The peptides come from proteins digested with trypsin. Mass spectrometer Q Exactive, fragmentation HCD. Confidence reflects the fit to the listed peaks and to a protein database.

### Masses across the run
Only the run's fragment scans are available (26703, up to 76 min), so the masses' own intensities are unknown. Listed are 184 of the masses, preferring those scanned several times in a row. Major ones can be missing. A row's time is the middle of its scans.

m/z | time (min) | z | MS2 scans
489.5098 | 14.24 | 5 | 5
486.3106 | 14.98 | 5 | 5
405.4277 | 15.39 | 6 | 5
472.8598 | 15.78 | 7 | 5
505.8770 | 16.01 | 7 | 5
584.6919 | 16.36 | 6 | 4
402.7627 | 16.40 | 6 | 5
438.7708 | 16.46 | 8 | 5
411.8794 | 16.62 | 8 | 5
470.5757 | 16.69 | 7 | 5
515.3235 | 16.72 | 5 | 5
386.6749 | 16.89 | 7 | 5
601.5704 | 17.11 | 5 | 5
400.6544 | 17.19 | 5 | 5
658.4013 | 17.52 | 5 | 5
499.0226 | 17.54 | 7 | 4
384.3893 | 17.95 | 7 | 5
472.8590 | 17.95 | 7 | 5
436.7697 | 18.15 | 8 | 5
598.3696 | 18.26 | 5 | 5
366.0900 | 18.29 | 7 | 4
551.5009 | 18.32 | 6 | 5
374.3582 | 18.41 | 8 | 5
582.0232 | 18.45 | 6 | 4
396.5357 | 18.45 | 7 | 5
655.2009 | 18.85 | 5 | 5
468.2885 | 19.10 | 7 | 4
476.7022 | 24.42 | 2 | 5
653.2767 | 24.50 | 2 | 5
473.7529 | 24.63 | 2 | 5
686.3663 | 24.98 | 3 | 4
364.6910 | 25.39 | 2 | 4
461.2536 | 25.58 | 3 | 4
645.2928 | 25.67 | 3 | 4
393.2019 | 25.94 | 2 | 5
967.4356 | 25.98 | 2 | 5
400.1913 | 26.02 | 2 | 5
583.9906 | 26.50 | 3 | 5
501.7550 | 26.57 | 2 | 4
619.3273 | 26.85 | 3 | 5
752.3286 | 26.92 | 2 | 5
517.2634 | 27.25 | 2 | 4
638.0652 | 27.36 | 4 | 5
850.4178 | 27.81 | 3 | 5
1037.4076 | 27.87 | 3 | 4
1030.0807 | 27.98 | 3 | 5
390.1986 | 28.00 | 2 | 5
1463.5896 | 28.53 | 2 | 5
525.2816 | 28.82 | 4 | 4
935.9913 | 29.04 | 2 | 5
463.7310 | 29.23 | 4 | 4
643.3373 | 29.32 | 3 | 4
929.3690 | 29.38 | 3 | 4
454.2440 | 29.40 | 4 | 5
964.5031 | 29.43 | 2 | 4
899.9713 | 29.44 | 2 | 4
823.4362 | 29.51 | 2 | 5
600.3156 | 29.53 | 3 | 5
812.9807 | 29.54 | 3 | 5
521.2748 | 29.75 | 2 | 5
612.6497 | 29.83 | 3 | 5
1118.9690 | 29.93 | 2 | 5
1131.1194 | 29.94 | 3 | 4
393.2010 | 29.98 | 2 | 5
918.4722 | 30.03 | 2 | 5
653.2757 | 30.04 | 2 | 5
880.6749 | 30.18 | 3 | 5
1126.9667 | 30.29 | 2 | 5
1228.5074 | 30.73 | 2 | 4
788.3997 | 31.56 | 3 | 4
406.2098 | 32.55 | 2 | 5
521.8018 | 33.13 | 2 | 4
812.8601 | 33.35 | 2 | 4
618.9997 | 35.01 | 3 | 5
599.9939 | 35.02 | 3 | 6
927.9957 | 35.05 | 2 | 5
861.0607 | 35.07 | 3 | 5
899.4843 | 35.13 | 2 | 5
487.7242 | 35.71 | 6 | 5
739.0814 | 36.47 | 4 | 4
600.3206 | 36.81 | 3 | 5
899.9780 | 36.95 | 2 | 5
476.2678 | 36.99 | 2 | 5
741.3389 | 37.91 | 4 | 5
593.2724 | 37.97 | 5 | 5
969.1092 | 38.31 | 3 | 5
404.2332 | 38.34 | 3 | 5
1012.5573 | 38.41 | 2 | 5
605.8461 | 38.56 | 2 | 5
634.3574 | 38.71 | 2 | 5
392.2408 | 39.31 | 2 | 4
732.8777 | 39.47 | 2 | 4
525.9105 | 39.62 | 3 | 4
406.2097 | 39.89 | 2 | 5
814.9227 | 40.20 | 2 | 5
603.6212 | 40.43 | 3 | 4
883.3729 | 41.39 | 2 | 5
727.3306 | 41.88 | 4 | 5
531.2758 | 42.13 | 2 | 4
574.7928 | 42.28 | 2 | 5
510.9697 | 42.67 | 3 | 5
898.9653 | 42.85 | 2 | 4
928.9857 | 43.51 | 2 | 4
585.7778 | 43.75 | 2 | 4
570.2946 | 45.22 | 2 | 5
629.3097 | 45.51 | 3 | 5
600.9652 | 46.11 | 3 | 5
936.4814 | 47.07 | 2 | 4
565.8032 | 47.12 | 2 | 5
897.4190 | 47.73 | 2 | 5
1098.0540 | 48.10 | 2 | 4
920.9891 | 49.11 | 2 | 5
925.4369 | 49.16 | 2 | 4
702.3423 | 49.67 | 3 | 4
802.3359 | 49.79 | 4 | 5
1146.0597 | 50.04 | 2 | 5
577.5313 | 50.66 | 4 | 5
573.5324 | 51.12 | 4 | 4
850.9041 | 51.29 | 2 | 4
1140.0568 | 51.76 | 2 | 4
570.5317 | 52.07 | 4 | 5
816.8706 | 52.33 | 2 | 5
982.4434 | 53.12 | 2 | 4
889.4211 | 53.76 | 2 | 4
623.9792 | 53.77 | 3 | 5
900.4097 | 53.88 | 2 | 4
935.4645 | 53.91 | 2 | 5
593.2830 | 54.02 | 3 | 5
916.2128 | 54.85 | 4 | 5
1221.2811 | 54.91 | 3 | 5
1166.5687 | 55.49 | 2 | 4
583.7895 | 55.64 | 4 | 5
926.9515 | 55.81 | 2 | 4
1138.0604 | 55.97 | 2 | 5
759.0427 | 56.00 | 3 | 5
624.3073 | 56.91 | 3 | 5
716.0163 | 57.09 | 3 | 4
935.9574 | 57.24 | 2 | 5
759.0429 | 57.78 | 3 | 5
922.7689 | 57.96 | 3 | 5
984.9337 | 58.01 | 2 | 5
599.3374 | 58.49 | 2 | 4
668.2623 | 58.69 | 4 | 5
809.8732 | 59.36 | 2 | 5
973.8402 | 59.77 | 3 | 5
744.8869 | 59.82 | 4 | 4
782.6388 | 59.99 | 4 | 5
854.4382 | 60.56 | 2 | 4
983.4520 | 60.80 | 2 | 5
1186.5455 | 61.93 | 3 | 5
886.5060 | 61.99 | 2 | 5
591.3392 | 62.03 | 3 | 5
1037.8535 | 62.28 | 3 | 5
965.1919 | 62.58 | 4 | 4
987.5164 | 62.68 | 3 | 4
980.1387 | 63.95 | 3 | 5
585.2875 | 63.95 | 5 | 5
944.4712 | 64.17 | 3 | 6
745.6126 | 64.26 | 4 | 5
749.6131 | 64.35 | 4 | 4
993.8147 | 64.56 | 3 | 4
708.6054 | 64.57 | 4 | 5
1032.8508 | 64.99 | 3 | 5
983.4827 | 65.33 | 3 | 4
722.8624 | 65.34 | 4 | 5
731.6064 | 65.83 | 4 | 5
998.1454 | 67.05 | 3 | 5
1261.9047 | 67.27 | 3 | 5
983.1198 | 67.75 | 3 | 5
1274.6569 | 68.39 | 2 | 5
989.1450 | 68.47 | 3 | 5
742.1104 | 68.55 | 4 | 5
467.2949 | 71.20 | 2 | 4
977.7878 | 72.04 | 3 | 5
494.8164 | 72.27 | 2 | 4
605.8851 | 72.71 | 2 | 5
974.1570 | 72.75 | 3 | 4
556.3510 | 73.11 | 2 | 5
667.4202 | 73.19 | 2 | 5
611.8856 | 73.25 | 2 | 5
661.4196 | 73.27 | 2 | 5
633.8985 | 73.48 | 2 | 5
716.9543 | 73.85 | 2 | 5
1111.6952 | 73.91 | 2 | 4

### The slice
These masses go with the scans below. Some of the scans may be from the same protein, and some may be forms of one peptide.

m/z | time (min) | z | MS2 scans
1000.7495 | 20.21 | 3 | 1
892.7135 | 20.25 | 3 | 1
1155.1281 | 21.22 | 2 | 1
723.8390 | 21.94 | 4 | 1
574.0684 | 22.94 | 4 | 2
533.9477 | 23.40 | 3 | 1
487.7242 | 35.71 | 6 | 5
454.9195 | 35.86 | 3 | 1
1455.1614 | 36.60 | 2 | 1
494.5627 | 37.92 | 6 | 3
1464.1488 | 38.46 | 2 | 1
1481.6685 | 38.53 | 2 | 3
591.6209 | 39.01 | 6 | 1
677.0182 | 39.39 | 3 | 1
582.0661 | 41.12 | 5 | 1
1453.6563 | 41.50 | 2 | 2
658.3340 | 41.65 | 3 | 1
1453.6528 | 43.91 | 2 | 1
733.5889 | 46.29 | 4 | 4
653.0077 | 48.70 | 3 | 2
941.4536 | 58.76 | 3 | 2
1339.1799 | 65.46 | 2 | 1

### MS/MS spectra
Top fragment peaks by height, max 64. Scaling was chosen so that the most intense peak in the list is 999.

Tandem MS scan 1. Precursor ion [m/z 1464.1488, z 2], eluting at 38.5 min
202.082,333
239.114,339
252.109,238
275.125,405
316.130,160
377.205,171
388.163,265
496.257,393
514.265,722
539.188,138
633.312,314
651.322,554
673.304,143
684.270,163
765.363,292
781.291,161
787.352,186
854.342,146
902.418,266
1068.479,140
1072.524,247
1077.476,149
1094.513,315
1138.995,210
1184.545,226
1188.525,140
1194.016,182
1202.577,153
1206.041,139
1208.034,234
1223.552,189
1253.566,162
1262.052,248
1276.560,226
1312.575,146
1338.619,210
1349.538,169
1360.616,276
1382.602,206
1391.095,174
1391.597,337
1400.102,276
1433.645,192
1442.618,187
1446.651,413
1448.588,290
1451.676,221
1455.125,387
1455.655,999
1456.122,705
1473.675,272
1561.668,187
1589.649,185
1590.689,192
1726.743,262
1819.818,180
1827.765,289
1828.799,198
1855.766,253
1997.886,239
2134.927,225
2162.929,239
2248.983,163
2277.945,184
Marked peaks: 377.21: y3; 514.27: y4; 651.32: y5; 765.36: y6; 902.42: y7; 1072.52: y9; 1338.62: y11; 202.08: b2; 388.16: b3; 539.19: b4; 781.29: b7; 1589.65: b14; 1726.74: b15; 1855.77: b16; 2162.93: b19; 1139.00: b20++; 1391.10: b24++; 496.26: y4-H2O; 633.31: y5-H2O; 1184.55: y10-NH3; 1262.05: y22-NH3++; 1382.60: b24-NH3++; 1561.67: a14; 1827.77: a16; 2134.93: a19; 1455.13: precursor-H2O++; 1455.66: precursor-NH3++; 239.11: HT internal; 252.11: HN internal; 275.13: HH internal; 1391.60: b24++ isotope
Candidates, best first:
* SNWEAGNTFTC[Carbamidomethyl]SVLHEGLHNHHTEK plus a sodium ion in place of a proton (+21.982 Da), site not determined	90%

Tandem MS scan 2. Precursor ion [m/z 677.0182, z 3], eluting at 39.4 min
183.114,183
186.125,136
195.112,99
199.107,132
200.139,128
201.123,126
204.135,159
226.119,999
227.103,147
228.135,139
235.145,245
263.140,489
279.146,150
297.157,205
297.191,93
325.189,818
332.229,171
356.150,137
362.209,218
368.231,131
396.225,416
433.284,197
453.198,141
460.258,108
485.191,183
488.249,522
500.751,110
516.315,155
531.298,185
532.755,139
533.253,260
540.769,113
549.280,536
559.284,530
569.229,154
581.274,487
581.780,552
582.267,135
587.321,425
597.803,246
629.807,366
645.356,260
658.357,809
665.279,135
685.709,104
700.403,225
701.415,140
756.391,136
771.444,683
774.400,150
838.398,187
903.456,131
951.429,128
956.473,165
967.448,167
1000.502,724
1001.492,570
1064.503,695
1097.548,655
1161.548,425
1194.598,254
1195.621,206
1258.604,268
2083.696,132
Marked peaks: 204.14: y1; 332.23: y2; 433.28: y3; 838.40: y6; 967.45: y7; 1064.50: y8; 532.76: y8++; 1161.55: y9; 581.27: y9++; 1258.60: y10; 629.81: y10++; 297.16: b3; 396.23: b4; 559.28: b5; 658.36: b6; 771.44: b7; 186.13: y1-H2O; 516.32: y4-CH4SO; 645.36: y5-CH4SO; 774.40: y6-CH4SO; 1000.50: y8-CH4SO; 500.75: y8-CH4SO++; 1097.55: y9-CH4SO; 549.28: y9-CH4SO++; 1194.60: y10-CH4SO; 597.80: y10-CH4SO++; 279.15: b3-H2O; 368.23: a4; 531.30: a5; 325.19: PQV internal; 362.21: VYV internal; 453.20: PPEE internal; 485.19: PEEE internal; 488.25: PQVY internal; 587.32: PQVYV internal; 700.40: PQVYVL internal; 581.78: y9++ isotope
Candidates, best first:
* APQVYVLPPPEEEM[Oxidation]TKK[Carbamidomethyl]	75%

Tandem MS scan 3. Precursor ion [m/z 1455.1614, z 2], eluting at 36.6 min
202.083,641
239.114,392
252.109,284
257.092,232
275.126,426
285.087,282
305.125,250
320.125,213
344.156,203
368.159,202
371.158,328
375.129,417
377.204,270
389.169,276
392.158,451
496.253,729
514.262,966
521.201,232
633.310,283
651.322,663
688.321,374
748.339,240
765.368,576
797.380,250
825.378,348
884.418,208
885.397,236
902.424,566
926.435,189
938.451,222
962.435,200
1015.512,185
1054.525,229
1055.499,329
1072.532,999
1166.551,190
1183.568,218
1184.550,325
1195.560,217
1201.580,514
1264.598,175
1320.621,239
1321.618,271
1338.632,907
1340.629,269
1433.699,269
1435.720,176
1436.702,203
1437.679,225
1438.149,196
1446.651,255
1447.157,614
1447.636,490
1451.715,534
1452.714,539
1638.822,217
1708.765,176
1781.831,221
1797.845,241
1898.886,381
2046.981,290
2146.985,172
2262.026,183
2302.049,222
Relative to scan 1, this peptide measures about 17.97 Da lighter. Shared peaks include scan 1's b2, y3, y4, y5, y6, y7, y9 and y11. Shifted by that mass: that scan's b4 to 521.20.
Marked peaks: 377.20: y3; 514.26: y4; 651.32: y5; 765.37: y6; 902.42: y7; 1015.51: y8; 1072.53: y9; 1201.58: y10; 1338.63: y11; 1451.72: y12; 1797.85: y15; 1898.89: y16; 202.08: b2; 392.16: b3; 521.20: b4; 496.25: y4-H2O; 633.31: y5-H2O; 748.34: y6-NH3; 884.42: y7-H2O; 885.40: y7-NH3; 1054.53: y9-H2O; 1055.50: y9-NH3; 1183.57: y10-H2O; 1184.55: y10-NH3; 1320.62: y11-H2O; 1321.62: y11-NH3; 1433.70: y12-H2O; 375.13: b3-NH3; 1446.65: precursor-NH3++; 239.11: HT internal; 252.11: HN internal; 275.13: HH internal; 305.13: NW[Trp->Kynurenin] internal; 320.13: W[Trp->Kynurenin]E internal; 344.16: AGNT internal; 368.16: HTE internal; 389.17: HNH internal; 1447.16: precursor-NH3++ isotope; 1452.71: y12 isotope
Candidates, best first:
* SNW[Trp->Kynurenin]EAGNTFTC[Carbamidomethyl]SVLHEGLHNHHTEK	90%

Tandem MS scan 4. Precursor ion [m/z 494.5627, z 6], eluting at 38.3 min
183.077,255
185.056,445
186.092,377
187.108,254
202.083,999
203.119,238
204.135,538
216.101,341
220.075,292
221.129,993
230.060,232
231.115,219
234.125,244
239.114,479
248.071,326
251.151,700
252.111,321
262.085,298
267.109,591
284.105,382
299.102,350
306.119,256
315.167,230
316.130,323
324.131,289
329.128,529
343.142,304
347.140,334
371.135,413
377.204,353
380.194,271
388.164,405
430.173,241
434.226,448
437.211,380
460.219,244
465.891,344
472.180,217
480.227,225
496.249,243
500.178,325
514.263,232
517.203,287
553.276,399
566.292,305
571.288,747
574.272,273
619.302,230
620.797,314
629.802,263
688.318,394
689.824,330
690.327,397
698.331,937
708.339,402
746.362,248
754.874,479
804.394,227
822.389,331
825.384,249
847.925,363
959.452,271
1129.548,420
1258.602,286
Marked peaks: 204.14: y1; 434.23: y3; 571.29: y4; 708.34: y5; 822.39: y6; 959.45: y7; 480.23: y7++; 1129.55: y9; 1258.60: y10; 629.80: y10++; 698.33: y11++; 465.89: y11+++; 754.87: y12++; 847.93: y14++; 202.08: b2; 388.16: b3; 517.20: b4; 187.11: y1-NH3; 315.17: y2-H2O; 553.28: y4-H2O; 690.33: y5-H2O; 620.80: y10-H2O++; 689.82: y11-NH3++; 746.36: y12-NH3++; 185.06: b2-NH3; 371.14: b3-NH3; 500.18: b4-NH3; 220.08: C[Carbamidomethyl]S-CO internal; 230.06: C[Carbamidomethyl]S-H2O internal; 239.11: HT internal; 248.07: C[Carbamidomethyl]S internal; 251.15: LH internal; 252.11: HN internal; 262.09: TC[Carbamidomethyl] internal; 267.11: HE internal; 306.12: HEG-H2O internal; 316.13: WE internal; 324.13: HEG internal; 329.13: C[Carbamidomethyl]SV-H2O internal; 347.14: C[Carbamidomethyl]SV internal; 380.19: LHE internal; 430.17: NWE internal
Candidates, best first:
* SNWEAGNTFTC[Carbamidomethyl]SVLHEGLHNHHTEK[Carbamidomethyl]	50%
* SNWEAGNTFTC[Carbamidomethyl]SVLHEGLHNHHTE[Carbamidomethyl]K	15%
* SNWEAGNTFTC[Carbamidomethyl]SVLHEGLHNHH[Carbamidomethyl]TEK	5%
The fragments leave the site open.

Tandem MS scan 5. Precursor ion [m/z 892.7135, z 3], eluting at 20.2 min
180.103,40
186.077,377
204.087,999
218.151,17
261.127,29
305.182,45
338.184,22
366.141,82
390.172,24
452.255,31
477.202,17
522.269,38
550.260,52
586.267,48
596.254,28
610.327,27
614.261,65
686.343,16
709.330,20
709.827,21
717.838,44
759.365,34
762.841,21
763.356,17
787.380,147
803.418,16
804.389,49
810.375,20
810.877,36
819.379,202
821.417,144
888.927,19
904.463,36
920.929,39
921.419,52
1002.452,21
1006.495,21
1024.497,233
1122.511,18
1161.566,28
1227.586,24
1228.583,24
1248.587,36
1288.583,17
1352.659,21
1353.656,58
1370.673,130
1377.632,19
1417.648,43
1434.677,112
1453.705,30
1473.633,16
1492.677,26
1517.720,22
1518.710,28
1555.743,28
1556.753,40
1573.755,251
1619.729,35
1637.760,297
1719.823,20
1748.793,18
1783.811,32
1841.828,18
Marked peaks: 218.15: y2; 305.18: y3; 452.26: y4; 610.33: y6; 821.42: y8; 261.13: b2; 390.17: b3; 477.20: b4; 614.26: b5; 1288.58: b12; 803.42: y8-H2O; 804.39: y8-NH3; 550.26: b5-CH4SO; 596.25: b5-H2O; 586.27: a5; 186.08: ox HexNAc-H2O; 204.09: ox HexNAc; 366.14: ox HexHexNAc; 717.84: Y0++; 819.38: Y1++; 920.93: Y2++; 1434.68: Y0; 1637.76: Y1; 1783.81: Y1+Fuc
Candidates, best first:
* IM[Oxidation]ESHPN[Glycan:HexNAc3Hex3Fuc1]GTFSAK	90%

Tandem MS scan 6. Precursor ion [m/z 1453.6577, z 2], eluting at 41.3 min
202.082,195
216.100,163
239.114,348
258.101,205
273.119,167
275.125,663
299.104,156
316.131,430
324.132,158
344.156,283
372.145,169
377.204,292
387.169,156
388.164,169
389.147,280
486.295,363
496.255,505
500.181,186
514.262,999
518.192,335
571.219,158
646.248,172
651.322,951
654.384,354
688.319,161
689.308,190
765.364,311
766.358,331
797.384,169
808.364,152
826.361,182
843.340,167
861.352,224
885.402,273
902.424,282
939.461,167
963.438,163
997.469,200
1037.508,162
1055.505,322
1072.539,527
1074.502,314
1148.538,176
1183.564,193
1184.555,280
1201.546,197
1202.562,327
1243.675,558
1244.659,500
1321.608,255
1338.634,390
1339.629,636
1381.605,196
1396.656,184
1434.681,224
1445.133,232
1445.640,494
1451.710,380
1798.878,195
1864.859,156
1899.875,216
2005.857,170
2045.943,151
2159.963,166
Relative to scan 3, this peptide measures about 3.01 Da lighter. Shared peaks include that scan's y3, y4, y5, y6, y7, y9, y11 and y12. Moved by the same mass: scan 3's b3 to 389.15, b4 to 518.19.
Marked peaks: 377.20: y3; 514.26: y4; 651.32: y5; 765.36: y6; 902.42: y7; 1072.54: y9; 1338.63: y11; 1451.71: y12; 389.15: b3; 518.19: b4; 646.25: b6; 496.26: y4-H2O; 885.40: y7-NH3; 1055.51: y9-NH3; 1183.56: y10-H2O; 1184.56: y10-NH3; 1321.61: y11-NH3; 1434.68: y12-NH3; 500.18: b4-H2O; 571.22: b5-H2O; 1445.13: precursor-NH3++; 216.10: NT internal; 239.11: HT internal; 273.12: GNT internal; 275.13: HH internal; 316.13: WE internal; 324.13: HEG internal; 344.16: AGNT internal; 387.17: WEA internal; 1339.63: y11 isotope; 1445.64: precursor-NH3++ isotope
Candidates, best first:
* SN[Deamidated]WEAGNTFTC[Carbamidomethyl]SVLHEGLHNHHTEK	80%

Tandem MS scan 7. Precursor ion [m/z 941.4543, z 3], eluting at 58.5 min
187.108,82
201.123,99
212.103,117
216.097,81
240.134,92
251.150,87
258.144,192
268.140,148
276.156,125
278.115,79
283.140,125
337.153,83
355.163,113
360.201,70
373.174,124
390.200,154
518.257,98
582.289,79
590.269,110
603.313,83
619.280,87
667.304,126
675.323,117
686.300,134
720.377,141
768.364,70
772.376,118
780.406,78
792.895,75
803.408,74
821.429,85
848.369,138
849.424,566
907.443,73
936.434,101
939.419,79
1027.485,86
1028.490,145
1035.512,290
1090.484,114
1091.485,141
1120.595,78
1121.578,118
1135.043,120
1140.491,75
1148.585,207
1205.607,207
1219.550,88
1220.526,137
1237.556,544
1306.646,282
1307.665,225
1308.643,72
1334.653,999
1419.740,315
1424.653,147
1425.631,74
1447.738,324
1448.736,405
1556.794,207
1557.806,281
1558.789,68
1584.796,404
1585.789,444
Marked peaks: none made
Candidates, best first: no peptide assigned

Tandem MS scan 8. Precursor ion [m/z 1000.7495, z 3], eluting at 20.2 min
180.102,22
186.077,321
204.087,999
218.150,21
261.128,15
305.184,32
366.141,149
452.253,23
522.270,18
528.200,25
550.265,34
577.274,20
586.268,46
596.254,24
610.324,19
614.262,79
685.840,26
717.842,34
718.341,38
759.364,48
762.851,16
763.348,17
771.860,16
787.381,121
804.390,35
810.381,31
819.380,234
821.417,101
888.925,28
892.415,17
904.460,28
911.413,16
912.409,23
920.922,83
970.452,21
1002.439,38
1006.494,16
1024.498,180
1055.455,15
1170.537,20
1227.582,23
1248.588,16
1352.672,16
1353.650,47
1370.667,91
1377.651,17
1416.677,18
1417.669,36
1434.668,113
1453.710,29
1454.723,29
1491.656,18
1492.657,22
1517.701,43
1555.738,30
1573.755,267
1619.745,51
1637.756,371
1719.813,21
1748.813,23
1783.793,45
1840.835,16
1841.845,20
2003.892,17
Marked peaks: 218.15: y2; 305.18: y3; 452.25: y4; 610.32: y6; 821.42: y8; 261.13: b2; 614.26: b5; 804.39: y8-NH3; 550.27: b5-CH4SO; 596.25: b5-H2O; 586.27: a5; 186.08: ox HexNAc-H2O; 204.09: ox HexNAc; 366.14: ox HexHexNAc; 717.84: Y0++; 819.38: Y1++; 892.42: Y1+Fuc++; 920.92: Y2++; 1434.67: Y0; 1637.76: Y1; 1840.84: Y2; 718.34: Y0++ isotope; 1841.85: Y2 isotope
Candidates, best first:
* IM[Oxidation]ESHPN[Glycan:HexNAc3Hex5Fuc1]GTFSAK	90%

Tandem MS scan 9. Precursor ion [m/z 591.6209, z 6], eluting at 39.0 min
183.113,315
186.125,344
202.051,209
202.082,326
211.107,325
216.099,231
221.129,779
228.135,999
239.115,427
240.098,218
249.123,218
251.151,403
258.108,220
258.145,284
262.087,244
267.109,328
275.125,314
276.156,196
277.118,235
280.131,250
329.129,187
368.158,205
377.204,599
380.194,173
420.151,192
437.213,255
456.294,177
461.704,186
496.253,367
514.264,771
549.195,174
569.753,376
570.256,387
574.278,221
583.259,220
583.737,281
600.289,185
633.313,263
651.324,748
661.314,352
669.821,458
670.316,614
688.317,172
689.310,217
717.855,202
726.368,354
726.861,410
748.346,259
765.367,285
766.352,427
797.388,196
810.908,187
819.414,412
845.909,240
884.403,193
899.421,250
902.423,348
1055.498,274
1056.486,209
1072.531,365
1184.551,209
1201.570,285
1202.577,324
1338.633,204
Marked peaks: 276.16: y2; 377.20: y3; 514.26: y4; 651.32: y5; 765.37: y6; 902.42: y7; 1072.53: y9; 1201.57: y10; 1338.63: y11; 669.82: y11++; 726.37: y12++; 819.41: y14++; 899.42: y15++; 228.14: b2; 258.15: y2-H2O; 496.25: y4-H2O; 249.12: y4-NH3++; 633.31: y5-H2O; 748.35: y6-NH3; 1055.50: y9-NH3; 1184.55: y10-NH3; 717.86: y12-NH3++; 211.11: b2-NH3; 202.08: SN internal; 216.10: NT internal; 239.12: HT internal; 240.10: EAG-H2O internal; 251.15: LH internal; 258.11: EAG internal; 262.09: TC[Carbamidomethyl] internal; 267.11: HE internal; 275.13: HH internal; 368.16: HTE internal; 380.19: LHE internal; 437.21: LHEG internal; 1202.58: y10 isotope
Candidates, best first:
* LNVQK[Carbamidomethyl]SNWEAGNTFTC[Carbamidomethyl]SVLHEGLHNHHTEK	25%
* LNVQKSNWE[Carbamidomethyl]AGNTFTC[Carbamidomethyl]SVLHEGLHNHHTEK	5%
The fragments leave the site open.

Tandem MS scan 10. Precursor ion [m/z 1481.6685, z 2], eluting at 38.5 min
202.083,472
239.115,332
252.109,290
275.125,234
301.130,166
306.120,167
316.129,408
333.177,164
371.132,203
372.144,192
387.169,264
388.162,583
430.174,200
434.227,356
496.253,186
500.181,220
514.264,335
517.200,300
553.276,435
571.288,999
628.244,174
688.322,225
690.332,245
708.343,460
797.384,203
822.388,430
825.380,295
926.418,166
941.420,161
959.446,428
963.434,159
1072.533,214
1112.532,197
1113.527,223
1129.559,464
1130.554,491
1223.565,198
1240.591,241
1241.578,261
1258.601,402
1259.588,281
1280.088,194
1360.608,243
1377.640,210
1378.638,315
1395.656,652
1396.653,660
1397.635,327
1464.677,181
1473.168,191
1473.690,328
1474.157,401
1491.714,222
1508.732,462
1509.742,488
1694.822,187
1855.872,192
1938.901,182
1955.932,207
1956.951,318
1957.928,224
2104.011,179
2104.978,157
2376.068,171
Marked peaks: 333.18: y2; 434.23: y3; 571.29: y4; 708.34: y5; 822.39: y6; 959.45: y7; 1072.53: y8; 1129.56: y9; 1258.60: y10; 1395.66: y11; 1508.73: y12; 1694.82: y14; 1955.93: y16; 1223.57: y21++; 202.08: b2; 388.16: b3; 517.20: b4; 553.28: y4-H2O; 690.33: y5-H2O; 1112.53: y9-NH3; 1240.59: y10-H2O; 1241.58: y10-NH3; 1377.64: y11-H2O; 1378.64: y11-NH3; 1491.71: y12-NH3; 1938.90: y16-NH3; 371.13: b3-NH3; 500.18: b4-NH3; 628.24: b6-NH3; 1473.17: precursor-NH3++; 239.12: HT internal; 252.11: HN internal; 275.13: HH internal; 301.13: NW internal; 316.13: WE internal; 387.17: WEA internal; 430.17: NWE internal; 1113.53: y9-NH3 isotope; 1130.55: y9 isotope; 1396.65: y11 isotope; 1509.74: y12 isotope; 1956.95: y16 isotope
Candidates, best first:
* SNWEAGNTFTC[Carbamidomethyl]SVLHEGLHNHHTE[Carbamidomethyl]K	65%
* SNWEAGNTFTC[Carbamidomethyl]SVLHEGLHNHHTEK[Carbamidomethyl]	10%
The fragments leave the site open.

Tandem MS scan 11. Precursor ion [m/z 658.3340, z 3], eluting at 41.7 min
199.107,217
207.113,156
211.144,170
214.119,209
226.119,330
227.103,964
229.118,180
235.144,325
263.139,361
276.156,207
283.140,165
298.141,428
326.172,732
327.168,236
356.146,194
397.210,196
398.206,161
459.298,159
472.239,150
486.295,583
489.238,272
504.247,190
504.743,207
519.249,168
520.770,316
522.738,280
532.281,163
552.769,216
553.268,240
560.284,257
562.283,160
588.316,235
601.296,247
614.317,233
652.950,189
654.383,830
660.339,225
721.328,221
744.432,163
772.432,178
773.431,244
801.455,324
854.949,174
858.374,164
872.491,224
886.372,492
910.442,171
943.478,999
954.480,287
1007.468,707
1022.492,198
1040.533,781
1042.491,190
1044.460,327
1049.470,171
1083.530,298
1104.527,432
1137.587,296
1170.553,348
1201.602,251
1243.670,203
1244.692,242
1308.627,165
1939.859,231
Marked peaks: 1007.47: y8; 504.25: y8++; 1104.53: y9; 552.77: y9++; 601.30: y10++; 298.14: b3; 397.21: b4; 772.43: b7; 459.30: y4-CH4SO; 943.48: y8-CH4SO; 472.24: y8-CH4SO++; 1040.53: y9-CH4SO; 520.77: y9-CH4SO++; 1137.59: y10-CH4SO; 744.43: a7; 553.27: y9++ isotope
Candidates, best first:
* APQ[Deamidated]VYVLPPPEEEM[Oxidation]TKK	60%

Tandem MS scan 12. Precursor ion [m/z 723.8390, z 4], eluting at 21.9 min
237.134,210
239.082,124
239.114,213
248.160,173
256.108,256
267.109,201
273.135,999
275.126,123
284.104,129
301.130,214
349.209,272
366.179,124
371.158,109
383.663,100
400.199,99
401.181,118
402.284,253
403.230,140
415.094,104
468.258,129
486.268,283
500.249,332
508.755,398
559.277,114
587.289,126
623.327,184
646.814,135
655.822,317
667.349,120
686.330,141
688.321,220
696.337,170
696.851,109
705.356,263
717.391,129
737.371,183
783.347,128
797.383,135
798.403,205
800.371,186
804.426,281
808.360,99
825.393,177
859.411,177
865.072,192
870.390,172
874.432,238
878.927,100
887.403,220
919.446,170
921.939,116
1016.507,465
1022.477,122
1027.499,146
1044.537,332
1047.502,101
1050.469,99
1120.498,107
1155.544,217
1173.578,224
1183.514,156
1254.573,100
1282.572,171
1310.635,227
Marked peaks: 248.16: y2; 349.21: y3; 486.27: y4; 623.33: y5; 737.37: y6; 874.43: y7; 1044.54: y9; 1173.58: y10; 587.29: y10++; 1310.64: y11; 655.82: y11++; 705.36: y12++; 798.40: y14++; 921.94: y16++; 301.13: b2; 400.20: b3; 800.37: b6; 887.40: b7; 1050.47: b8; 468.26: y4-H2O; 1027.50: y9-NH3; 646.81: y11-H2O++; 284.10: b2-NH3; 783.35: b6-NH3; 273.14: a2; 859.41: a7; 1022.48: a8; 237.13: VH internal; 239.11: HT internal; 267.11: HE internal; 275.13: HH internal; 366.18: VHE internal; 401.18: ERN[Deamidated] internal; 500.25: VERN[Deamidated] internal
Candidates, best first:
* NWVERN[Deamidated]SYSC[Carbamidomethyl]SVVHEGLHNHHTTK	75%
* NWVER[Deamidated]NSYSC[Carbamidomethyl]SVVHEGLHNHHTTK	10%
The fragments leave the site open.

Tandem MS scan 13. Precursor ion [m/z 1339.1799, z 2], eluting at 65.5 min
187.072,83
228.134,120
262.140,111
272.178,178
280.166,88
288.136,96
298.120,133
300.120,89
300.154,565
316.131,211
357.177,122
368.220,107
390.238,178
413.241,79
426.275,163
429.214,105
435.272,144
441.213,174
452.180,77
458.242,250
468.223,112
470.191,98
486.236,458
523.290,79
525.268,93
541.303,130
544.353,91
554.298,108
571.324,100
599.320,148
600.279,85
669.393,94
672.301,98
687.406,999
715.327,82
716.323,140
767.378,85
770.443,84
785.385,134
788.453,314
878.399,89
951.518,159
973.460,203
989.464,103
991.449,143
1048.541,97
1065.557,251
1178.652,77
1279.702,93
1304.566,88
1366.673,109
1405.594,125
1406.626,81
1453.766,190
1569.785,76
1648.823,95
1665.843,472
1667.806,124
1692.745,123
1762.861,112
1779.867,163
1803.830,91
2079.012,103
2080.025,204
Marked peaks: 262.14: y2; 390.24: y3; 687.41: y6; 788.45: y7; 951.52: y8; 1065.56: y9; 1178.65: y10; 1279.70: y11; 1453.77: y13; 1665.84: y15; 1779.87: y16; 2079.01: y19; 300.15: b3; 486.24: b4; 599.32: b5; 785.39: b7; 669.39: y6-H2O; 770.44: y7-H2O; 1048.54: y9-NH3; 1648.82: y15-NH3; 1762.86: y16-NH3; 468.22: b4-H2O; 767.38: b7-H2O; 458.24: a4; 571.32: a5; 187.07: GE internal; 228.13: IN internal; 288.14: EW-CO internal; 298.12: EW-H2O internal; 300.12: PDS internal; 316.13: EW internal; 357.18: EIN internal; 413.24: IGEI internal; 426.28: PSLK internal; 429.21: LEW internal; 541.30: PSLKD internal; 2080.03: y19 isotope
Candidates, best first:
* GLEWIGEINPDSSTINYTPSLKDK	99%

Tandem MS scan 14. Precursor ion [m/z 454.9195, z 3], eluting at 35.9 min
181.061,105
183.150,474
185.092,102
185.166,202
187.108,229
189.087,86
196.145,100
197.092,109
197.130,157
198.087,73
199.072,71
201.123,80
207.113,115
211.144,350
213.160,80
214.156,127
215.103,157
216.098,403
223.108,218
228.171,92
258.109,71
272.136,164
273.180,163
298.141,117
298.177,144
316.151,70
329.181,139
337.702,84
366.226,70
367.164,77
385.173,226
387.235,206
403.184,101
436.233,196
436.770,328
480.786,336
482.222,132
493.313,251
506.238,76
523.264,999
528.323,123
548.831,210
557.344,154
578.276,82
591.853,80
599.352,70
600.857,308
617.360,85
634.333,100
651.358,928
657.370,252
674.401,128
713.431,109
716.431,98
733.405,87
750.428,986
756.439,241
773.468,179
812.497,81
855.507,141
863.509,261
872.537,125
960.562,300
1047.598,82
Marked peaks: 436.23: y3; 523.26: y4; 651.36: y5; 750.43: y6; 863.51: y7; 960.56: y8; 480.79: y8++; 1047.60: y9; 215.10: b2; 316.15: b3; 403.18: b4; 272.14: y2-NH3; 506.24: y4-NH3; 634.33: y5-NH3; 733.41: y6-NH3; 197.09: b2-H2O; 298.14: b3-H2O; 385.17: b4-H2O; 482.22: b5-H2O; 187.11: a2; 183.15: PI-CO internal; 185.09: SP internal; 185.17: IV-CO internal; 189.09: ST internal; 211.14: PI internal; 213.16: IV internal; 228.17: VK internal; 298.18: SPI internal
Candidates, best first:
* [Delta:H(2)C(2)]-TSTSPIVKSFNR	80%

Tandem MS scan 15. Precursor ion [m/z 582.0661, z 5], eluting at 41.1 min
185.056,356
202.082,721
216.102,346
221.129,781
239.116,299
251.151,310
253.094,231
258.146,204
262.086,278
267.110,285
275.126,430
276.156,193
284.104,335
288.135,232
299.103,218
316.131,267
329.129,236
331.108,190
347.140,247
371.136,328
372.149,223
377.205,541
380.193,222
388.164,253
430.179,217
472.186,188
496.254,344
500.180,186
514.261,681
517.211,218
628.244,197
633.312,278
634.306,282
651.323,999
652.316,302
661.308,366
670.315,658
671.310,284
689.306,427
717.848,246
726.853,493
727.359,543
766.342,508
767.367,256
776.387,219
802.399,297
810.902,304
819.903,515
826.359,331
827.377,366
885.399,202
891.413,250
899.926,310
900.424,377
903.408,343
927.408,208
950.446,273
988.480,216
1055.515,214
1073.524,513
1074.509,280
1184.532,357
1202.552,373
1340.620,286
Relative to scan 3, this peptide measures about 3.01 Da lighter. Recurring here: scan 3's b2, y3, y4 and y5.
Marked peaks: 276.16: y2; 377.21: y3; 514.26: y4; 651.32: y5; 766.34: y6; 903.41: y7; 1073.52: y9; 1202.55: y10; 670.32: y11++; 726.85: y12++; 776.39: y13++; 819.90: y14++; 899.93: y15++; 950.45: y16++; 1074.51: y18++; 202.08: b2; 388.16: b3; 517.21: b4; 258.15: y2-H2O; 496.25: y4-H2O; 633.31: y5-H2O; 634.31: y5-NH3; 885.40: y7-H2O; 1055.52: y9-H2O; 1184.53: y10-H2O; 661.31: y11-H2O++; 717.85: y12-H2O++; 810.90: y14-H2O++; 891.41: y15-NH3++; 185.06: b2-NH3; 371.14: b3-NH3; 500.18: b4-NH3; 628.24: b6-NH3; 239.12: HT internal; 251.15: LH internal; 253.09: HN[Deamidated] internal; 262.09: TC[Carbamidomethyl] internal; 267.11: HE internal; 275.13: HH internal; 288.14: WE-CO internal; 316.13: WE internal; 329.13: C[Carbamidomethyl]SV-H2O internal; 347.14: C[Carbamidomethyl]SV internal; 380.19: LHE internal; 727.36: y12++ isotope; 900.42: y15++ isotope
Candidates, best first:
* SNWEAGNTFTC[Carbamidomethyl]SVLHEGLHN[Deamidated]HHTEK	99%

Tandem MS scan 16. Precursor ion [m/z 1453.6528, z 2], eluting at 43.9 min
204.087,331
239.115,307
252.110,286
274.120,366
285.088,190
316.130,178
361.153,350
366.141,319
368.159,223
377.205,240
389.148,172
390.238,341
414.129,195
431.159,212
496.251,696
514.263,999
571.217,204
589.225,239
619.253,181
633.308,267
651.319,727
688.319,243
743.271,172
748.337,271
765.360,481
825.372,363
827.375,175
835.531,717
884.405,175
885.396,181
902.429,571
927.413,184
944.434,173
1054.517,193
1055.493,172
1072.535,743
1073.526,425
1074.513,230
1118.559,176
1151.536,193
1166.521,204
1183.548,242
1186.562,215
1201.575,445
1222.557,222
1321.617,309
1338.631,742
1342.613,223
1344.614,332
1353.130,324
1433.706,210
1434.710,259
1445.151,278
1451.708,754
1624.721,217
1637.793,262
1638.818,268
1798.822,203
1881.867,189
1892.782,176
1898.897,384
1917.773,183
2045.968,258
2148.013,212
The same neutral mass as scan 15, at another charge, but 3 min later. A modification may sit on another residue here, which would move the fragments between the two sites. Shared peaks include scan 15's y3, y4 and y5.
Marked peaks: 377.21: y3; 514.26: y4; 651.32: y5; 765.36: y6; 902.43: y7; 1072.54: y9; 1201.58: y10; 1338.63: y11; 1451.71: y12; 1637.79: y14; 1898.90: y16; 2045.97: y17; 389.15: b3; 589.23: b5; 496.25: y4-H2O; 633.31: y5-H2O; 748.34: y6-NH3; 884.41: y7-H2O; 885.40: y7-NH3; 1054.52: y9-H2O; 1055.49: y9-NH3; 1183.55: y10-H2O; 1321.62: y11-NH3; 1433.71: y12-H2O; 1434.71: y12-NH3; 1881.87: y16-NH3; 1186.56: y21-NH3++; 571.22: b5-H2O; 743.27: b7-NH3; 361.15: a3; 1445.15: precursor-NH3++; 239.12: HT internal; 252.11: HN internal; 316.13: WE internal; 368.16: HTE internal; 431.16: N[Deamidated]WE internal
Candidates, best first:
* SN[Deamidated]WEAGNTFTC[Carbamidomethyl]SVLHEGLHNHHTEK	95%

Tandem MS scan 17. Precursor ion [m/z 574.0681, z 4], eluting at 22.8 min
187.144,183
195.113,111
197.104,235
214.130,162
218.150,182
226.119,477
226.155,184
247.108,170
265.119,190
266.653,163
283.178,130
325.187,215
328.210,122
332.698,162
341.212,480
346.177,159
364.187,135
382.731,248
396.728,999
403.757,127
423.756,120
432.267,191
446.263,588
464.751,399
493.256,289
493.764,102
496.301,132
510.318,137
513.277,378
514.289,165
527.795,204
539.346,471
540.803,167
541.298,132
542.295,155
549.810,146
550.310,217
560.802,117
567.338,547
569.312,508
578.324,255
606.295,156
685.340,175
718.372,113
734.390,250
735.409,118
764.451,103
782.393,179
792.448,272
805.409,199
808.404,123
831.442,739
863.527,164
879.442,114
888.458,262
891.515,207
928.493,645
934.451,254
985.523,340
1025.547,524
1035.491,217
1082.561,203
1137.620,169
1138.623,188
Marked peaks: 218.15: y2; 606.30: y5; 734.39: y6; 831.44: y7; 928.49: y8; 464.75: y8++; 1025.55: y9; 513.28: y9++; 1138.62: y10; 214.13: b2; 496.30: b4; 567.34: b5; 332.70: b6++; 792.45: b7; 396.73: b7++; 891.52: b8; 446.26: b8++; 527.80: b9++; 578.32: b10++; 197.10: b2-NH3; 550.31: b5-NH3; 1137.62: b10-H2O; 569.31: b10-H2O++; 539.35: a5; 764.45: a7; 863.53: a8; 195.11: PP internal; 226.12: PQ internal; 226.16: PK internal; 247.11: YT-H2O internal; 265.12: YT internal; 283.18: PK[Carbamidomethyl] internal; 325.19: PQV internal; 346.18: VYT-H2O internal; 364.19: VYT internal; 510.32: RPK[Carbamidomethyl]A internal; 685.34: PKEQMA internal
Candidates, best first:
* GRPK[Carbamidomethyl]APQVYTIPPPKEQMAK	70%

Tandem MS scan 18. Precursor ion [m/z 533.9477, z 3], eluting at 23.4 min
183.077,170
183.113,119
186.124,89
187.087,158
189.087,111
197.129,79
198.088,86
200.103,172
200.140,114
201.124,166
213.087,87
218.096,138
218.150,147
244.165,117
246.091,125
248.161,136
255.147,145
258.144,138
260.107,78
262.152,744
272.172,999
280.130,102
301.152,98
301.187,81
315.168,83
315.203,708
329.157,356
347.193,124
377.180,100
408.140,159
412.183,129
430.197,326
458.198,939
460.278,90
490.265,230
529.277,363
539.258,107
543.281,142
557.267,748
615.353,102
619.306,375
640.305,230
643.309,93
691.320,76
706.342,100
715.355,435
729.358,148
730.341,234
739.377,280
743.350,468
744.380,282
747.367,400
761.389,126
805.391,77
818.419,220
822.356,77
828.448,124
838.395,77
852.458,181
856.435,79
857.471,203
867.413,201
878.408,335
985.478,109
Marked peaks: 218.15: y2; 315.20: y3; 615.35: y5; 744.38: y6; 857.47: y7; 329.16: b3; 458.20: b4; 557.27: b5; 743.35: b6; 856.44: b7; 985.48: b8; 643.31: b10++; 200.14: y2-H2O; 201.12: y2-NH3; 539.26: b5-H2O; 529.28: a5; 715.36: a6; 412.18: EK[Carbamidomethyl]D-H2O internal; 430.20: EK[Carbamidomethyl]D internal; 543.28: IEK[Carbamidomethyl]D internal
Candidates, best first:
* RGDEVWIEK[Carbamidomethyl]DPAK	30%
* RGDEVWIEKD[Carbamidomethyl]PAK	10%
The fragments leave the site open.

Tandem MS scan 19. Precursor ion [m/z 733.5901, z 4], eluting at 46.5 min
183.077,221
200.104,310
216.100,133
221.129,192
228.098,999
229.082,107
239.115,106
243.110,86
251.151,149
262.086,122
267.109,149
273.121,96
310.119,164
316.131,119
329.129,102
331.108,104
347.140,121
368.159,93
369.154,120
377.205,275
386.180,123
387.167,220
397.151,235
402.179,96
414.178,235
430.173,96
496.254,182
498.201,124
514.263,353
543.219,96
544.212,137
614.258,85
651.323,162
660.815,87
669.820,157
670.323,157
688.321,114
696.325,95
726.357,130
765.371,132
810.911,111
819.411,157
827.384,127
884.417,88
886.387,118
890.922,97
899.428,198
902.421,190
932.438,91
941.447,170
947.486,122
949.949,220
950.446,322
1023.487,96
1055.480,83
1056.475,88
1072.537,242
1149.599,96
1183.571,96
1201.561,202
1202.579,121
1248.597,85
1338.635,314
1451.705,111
Against scan 1, this peptide measures about 4.05 Da heavier. The peaks in common include that scan's y3, y4, y5, y6, y7, y9 and y11.
Marked peaks: 377.21: y3; 514.26: y4; 651.32: y5; 765.37: y6; 902.42: y7; 1072.54: y9; 1201.56: y10; 1338.64: y11; 669.82: y11++; 1451.71: y12; 726.36: y12++; 819.41: y14++; 899.43: y15++; 949.95: y16++; 1023.49: y17++; 228.10: b2; 414.18: b3; 543.22: b4; 614.26: b5; 496.25: y4-H2O; 884.42: y7-H2O; 1183.57: y10-H2O; 660.82: y11-H2O++; 810.91: y14-NH3++; 890.92: y15-NH3++; 941.45: y16-NH3++; 397.15: b3-NH3; 200.10: a2; 386.18: a3; 216.10: NT internal; 239.12: HT internal; 243.11: AGN internal; 251.15: LH internal; 262.09: TC[Carbamidomethyl] internal; 267.11: HE internal; 273.12: GNT internal; 316.13: WE internal; 329.13: C[Carbamidomethyl]SV-H2O internal; 347.14: C[Carbamidomethyl]SV internal; 368.16: HTE internal; 369.15: WEA-H2O internal; 387.17: WEA internal; 430.17: NWE internal; 670.32: y11++ isotope; 950.45: y16++ isotope
Candidates, best first:
* [Delta:H(2)C(2)]-SNWEAGNTFTC[Carbamidomethyl]SVLHEGLHNHHTEK	90%

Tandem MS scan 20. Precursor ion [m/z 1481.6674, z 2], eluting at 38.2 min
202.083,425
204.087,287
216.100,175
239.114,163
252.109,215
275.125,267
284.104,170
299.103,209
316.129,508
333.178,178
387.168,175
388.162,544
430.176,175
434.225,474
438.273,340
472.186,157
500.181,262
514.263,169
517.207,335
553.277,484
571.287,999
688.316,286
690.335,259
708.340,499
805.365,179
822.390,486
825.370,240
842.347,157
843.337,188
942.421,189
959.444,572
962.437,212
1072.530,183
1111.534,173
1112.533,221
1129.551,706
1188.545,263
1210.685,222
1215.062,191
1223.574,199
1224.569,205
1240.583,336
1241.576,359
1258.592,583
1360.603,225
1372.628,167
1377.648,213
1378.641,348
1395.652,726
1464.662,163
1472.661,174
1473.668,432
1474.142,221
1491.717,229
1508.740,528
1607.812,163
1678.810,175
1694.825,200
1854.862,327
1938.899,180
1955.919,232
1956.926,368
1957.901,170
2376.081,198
Relative to scan 15, the neutral mass is about 56.03 Da heavier. The peaks in common include that scan's b2, b3 and b4. Shifted by that mass: scan 15's y7 to 959.44, y9 to 1129.55, y10 to 1258.59.
Marked peaks: 333.18: y2; 434.23: y3; 571.29: y4; 708.34: y5; 822.39: y6; 959.44: y7; 1072.53: y8; 1129.55: y9; 1258.59: y10; 1395.65: y11; 1508.74: y12; 1607.81: y13; 1694.83: y14; 1854.86: y15; 1955.92: y16; 1223.57: y21++; 202.08: b2; 388.16: b3; 517.21: b4; 553.28: y4-H2O; 690.34: y5-H2O; 805.37: y6-NH3; 942.42: y7-NH3; 1111.53: y9-H2O; 1112.53: y9-NH3; 1240.58: y10-H2O; 1241.58: y10-NH3; 1377.65: y11-H2O; 1378.64: y11-NH3; 1491.72: y12-NH3; 1938.90: y16-NH3; 1215.06: y21-NH3++; 1372.63: y23-NH3++; 500.18: b4-NH3; 842.35: b8-H2O; 843.34: b8-NH3; 1472.66: precursor-H2O++; 216.10: NT internal; 239.11: HT internal; 252.11: HN internal; 275.13: HH internal; 316.13: WE internal; 387.17: WEA internal; 430.18: NWE internal; 1956.93: y16 isotope
Candidates, best first:
* SNWEAGNTFTC[Carbamidomethyl]SVLHEGLHNHHTE[Carbamidomethyl]K	65%
* SNWEAGNTFTC[Carbamidomethyl]SVLHEGLHNHHTEK[Carbamidomethyl]	10%
The fragments leave the site open.

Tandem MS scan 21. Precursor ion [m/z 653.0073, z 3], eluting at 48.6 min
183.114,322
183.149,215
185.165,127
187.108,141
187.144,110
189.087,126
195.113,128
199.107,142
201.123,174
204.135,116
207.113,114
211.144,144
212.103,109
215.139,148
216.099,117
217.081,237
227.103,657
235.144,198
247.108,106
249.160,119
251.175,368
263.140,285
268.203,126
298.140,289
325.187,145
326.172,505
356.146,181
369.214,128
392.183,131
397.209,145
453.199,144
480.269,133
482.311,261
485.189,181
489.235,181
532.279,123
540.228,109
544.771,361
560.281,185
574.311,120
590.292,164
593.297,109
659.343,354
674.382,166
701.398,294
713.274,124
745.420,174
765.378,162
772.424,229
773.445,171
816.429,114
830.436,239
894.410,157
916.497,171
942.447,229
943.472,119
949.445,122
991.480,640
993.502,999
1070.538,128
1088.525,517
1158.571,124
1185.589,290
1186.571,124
Marked peaks: 765.38: y6; 894.41: y7; 991.48: y8; 1088.53: y9; 544.77: y9++; 1185.59: y10; 593.30: y10++; 830.44: y14++; 943.47: y16++; 298.14: b3; 397.21: b4; 560.28: b5; 659.34: b6; 772.42: b7; 1070.54: y9-H2O; 369.21: a4; 532.28: a5; 326.17: PQ[Deamidated]V internal; 356.15: PEE internal; 392.18: Q[Deamidated]VY internal; 453.20: PPEE internal; 485.19: PEEE internal; 489.24: PQ[Deamidated]VY internal
Candidates, best first:
* APQ[Deamidated]VYVLPPPEEEMTKK	95%

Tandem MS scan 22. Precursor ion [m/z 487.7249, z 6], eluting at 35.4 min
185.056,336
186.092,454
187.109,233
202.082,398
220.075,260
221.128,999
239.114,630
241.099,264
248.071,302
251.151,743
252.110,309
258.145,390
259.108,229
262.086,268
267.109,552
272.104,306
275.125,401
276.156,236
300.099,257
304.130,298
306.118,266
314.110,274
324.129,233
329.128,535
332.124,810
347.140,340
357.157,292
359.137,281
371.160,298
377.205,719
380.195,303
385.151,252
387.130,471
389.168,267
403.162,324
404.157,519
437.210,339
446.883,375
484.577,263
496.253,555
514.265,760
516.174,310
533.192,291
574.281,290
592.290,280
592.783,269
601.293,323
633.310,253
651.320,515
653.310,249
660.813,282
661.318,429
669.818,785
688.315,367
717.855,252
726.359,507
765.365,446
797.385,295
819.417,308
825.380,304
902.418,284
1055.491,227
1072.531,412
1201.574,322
Compared with scan 1, the neutral mass is about 5.98 Da lighter. The peaks in common include scan 1's b2, y3, y4, y5, y6, y7 and y9.
Marked peaks: 276.16: y2; 377.21: y3; 514.27: y4; 651.32: y5; 765.37: y6; 902.42: y7; 1072.53: y9; 1201.57: y10; 601.29: y10++; 669.82: y11++; 446.88: y11+++; 726.36: y12++; 484.58: y12+++; 819.42: y14++; 202.08: b2; 404.16: b3; 258.15: y2-H2O; 496.25: y4-H2O; 633.31: y5-H2O; 592.29: y10-H2O++; 592.78: y10-NH3++; 660.81: y11-H2O++; 717.86: y12-NH3++; 185.06: b2-NH3; 387.13: b3-NH3; 516.17: b4-NH3; 187.11: SV internal; 220.08: C[Carbamidomethyl]S-CO internal; 239.11: HT internal; 248.07: C[Carbamidomethyl]S internal; 251.15: LH internal; 252.11: HN internal; 262.09: TC[Carbamidomethyl] internal; 267.11: HE internal; 275.13: HH internal; 304.13: W[Oxidation]E-CO internal; 306.12: HEG-H2O internal; 324.13: HEG internal; 329.13: C[Carbamidomethyl]SV-H2O internal; 332.12: W[Oxidation]E internal; 347.14: C[Carbamidomethyl]SV internal; 380.20: LHE internal; 385.15: W[Oxidation]EA-H2O internal; 389.17: HNH internal; 403.16: W[Oxidation]EA internal; 661.32: y11-H2O++ isotope
Candidates, best first:
* SNW[Oxidation]EAGNTFTC[Carbamidomethyl]SVLHEGLHNHHTEK	90%

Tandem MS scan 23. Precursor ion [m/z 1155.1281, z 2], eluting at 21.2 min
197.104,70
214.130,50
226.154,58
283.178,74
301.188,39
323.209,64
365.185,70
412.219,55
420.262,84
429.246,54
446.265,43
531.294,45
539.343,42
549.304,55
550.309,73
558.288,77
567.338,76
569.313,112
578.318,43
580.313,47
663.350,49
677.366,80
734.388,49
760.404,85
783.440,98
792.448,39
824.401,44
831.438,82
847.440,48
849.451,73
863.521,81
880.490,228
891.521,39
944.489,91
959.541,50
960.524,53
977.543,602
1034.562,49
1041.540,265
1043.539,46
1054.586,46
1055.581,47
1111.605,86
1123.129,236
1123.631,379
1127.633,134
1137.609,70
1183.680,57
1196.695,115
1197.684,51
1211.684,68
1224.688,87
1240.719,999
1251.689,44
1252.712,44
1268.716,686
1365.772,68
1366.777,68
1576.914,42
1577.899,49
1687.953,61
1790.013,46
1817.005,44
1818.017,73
Marked peaks: 365.19: y3; 847.44: y7; 944.49: y8; 1041.54: y9; 214.13: b2; 567.34: b5; 792.45: b7; 891.52: b8; 1054.59: b9; 578.32: b10++; 1268.72: b11; 1365.77: b12; 1687.95: b15; 1817.01: b16; 301.19: y3-CH4SO; 429.25: y4-CH4SO; 558.29: y5-CH4SO; 783.44: y7-CH4SO; 880.49: y8-CH4SO; 977.54: y9-CH4SO; 197.10: b2-NH3; 550.31: b5-NH3; 1137.61: b10-H2O; 569.31: b10-H2O++; 1251.69: b11-NH3; 539.34: a5; 863.52: a8; 1240.72: a11; 1123.13: precursor-CH4SO++; 323.21: PPK internal; 420.26: PPPK internal; 549.30: PPPKE internal; 580.31: PPKEQ internal; 677.37: PPPKEQ internal; 1055.58: b9 isotope; 1123.63: precursor-CH4SO++ isotope; 1366.78: b12 isotope; 1818.02: b16 isotope
Candidates, best first:
* GRPK[Carbamidomethyl]APQVYTIPPPKEQM[Oxidation]AK	70%

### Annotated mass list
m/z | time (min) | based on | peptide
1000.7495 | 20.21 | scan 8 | IM[Oxidation]ESHPN[Glycan:HexNAc3Hex5Fuc1]GTFSAK
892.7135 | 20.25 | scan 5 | IM[Oxidation]ESHPN[Glycan:HexNAc3Hex3Fuc1]GTFSAK
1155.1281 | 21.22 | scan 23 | GRPK[Carbamidomethyl]APQVYTIPPPKEQM[Oxidation]AK (uncertain)
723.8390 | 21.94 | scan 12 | NWVERN[Deamidated]SYSC[Carbamidomethyl]SVVHEGLHNHHTTK (site uncertain)
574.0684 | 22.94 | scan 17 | GRPK[Carbamidomethyl]APQVYTIPPPKEQMAK (uncertain)
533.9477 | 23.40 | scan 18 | RGDEVWIEK[Carbamidomethyl]DPAK (only a guess)
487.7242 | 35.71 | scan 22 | SNW[Oxidation]EAGNTFTC[Carbamidomethyl]SVLHEGLHNHHTEK
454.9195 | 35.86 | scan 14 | [Delta:H(2)C(2)]-TSTSPIVKSFNR (uncertain)
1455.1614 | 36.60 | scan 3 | SNW[Trp->Kynurenin]EAGNTFTC[Carbamidomethyl]SVLHEGLHNHHTEK
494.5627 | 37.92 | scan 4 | SNWEAGNTFTC[Carbamidomethyl]SVLHEGLHNHHTEK[Carbamidomethyl] (only a guess)
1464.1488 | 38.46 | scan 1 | SNWEAGNTFTC[Carbamidomethyl]SVLHEGLHNHHTEK + a sodium ion in place of a proton (+21.982 Da) (site open)
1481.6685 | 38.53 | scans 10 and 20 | SNWEAGNTFTC[Carbamidomethyl]SVLHEGLHNHHTE[Carbamidomethyl]K (uncertain)
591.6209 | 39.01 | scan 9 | LNVQK[Carbamidomethyl]SNWEAGNTFTC[Carbamidomethyl]SVLHEGLHNHHTEK (only a guess)
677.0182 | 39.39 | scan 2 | APQVYVLPPPEEEM[Oxidation]TKK[Carbamidomethyl] (uncertain)
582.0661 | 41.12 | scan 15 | SNWEAGNTFTC[Carbamidomethyl]SVLHEGLHN[Deamidated]HHTEK
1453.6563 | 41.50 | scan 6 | SN[Deamidated]WEAGNTFTC[Carbamidomethyl]SVLHEGLHNHHTEK (uncertain)
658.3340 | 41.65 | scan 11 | APQ[Deamidated]VYVLPPPEEEM[Oxidation]TKK (uncertain)
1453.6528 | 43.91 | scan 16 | SN[Deamidated]WEAGNTFTC[Carbamidomethyl]SVLHEGLHNHHTEK
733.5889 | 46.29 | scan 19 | [Delta:H(2)C(2)]-SNWEAGNTFTC[Carbamidomethyl]SVLHEGLHNHHTEK
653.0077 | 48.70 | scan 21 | APQ[Deamidated]VYVLPPPEEEMTKK
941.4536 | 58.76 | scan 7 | not assigned
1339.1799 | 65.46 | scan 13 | GLEWIGEINPDSSTINYTPSLKDK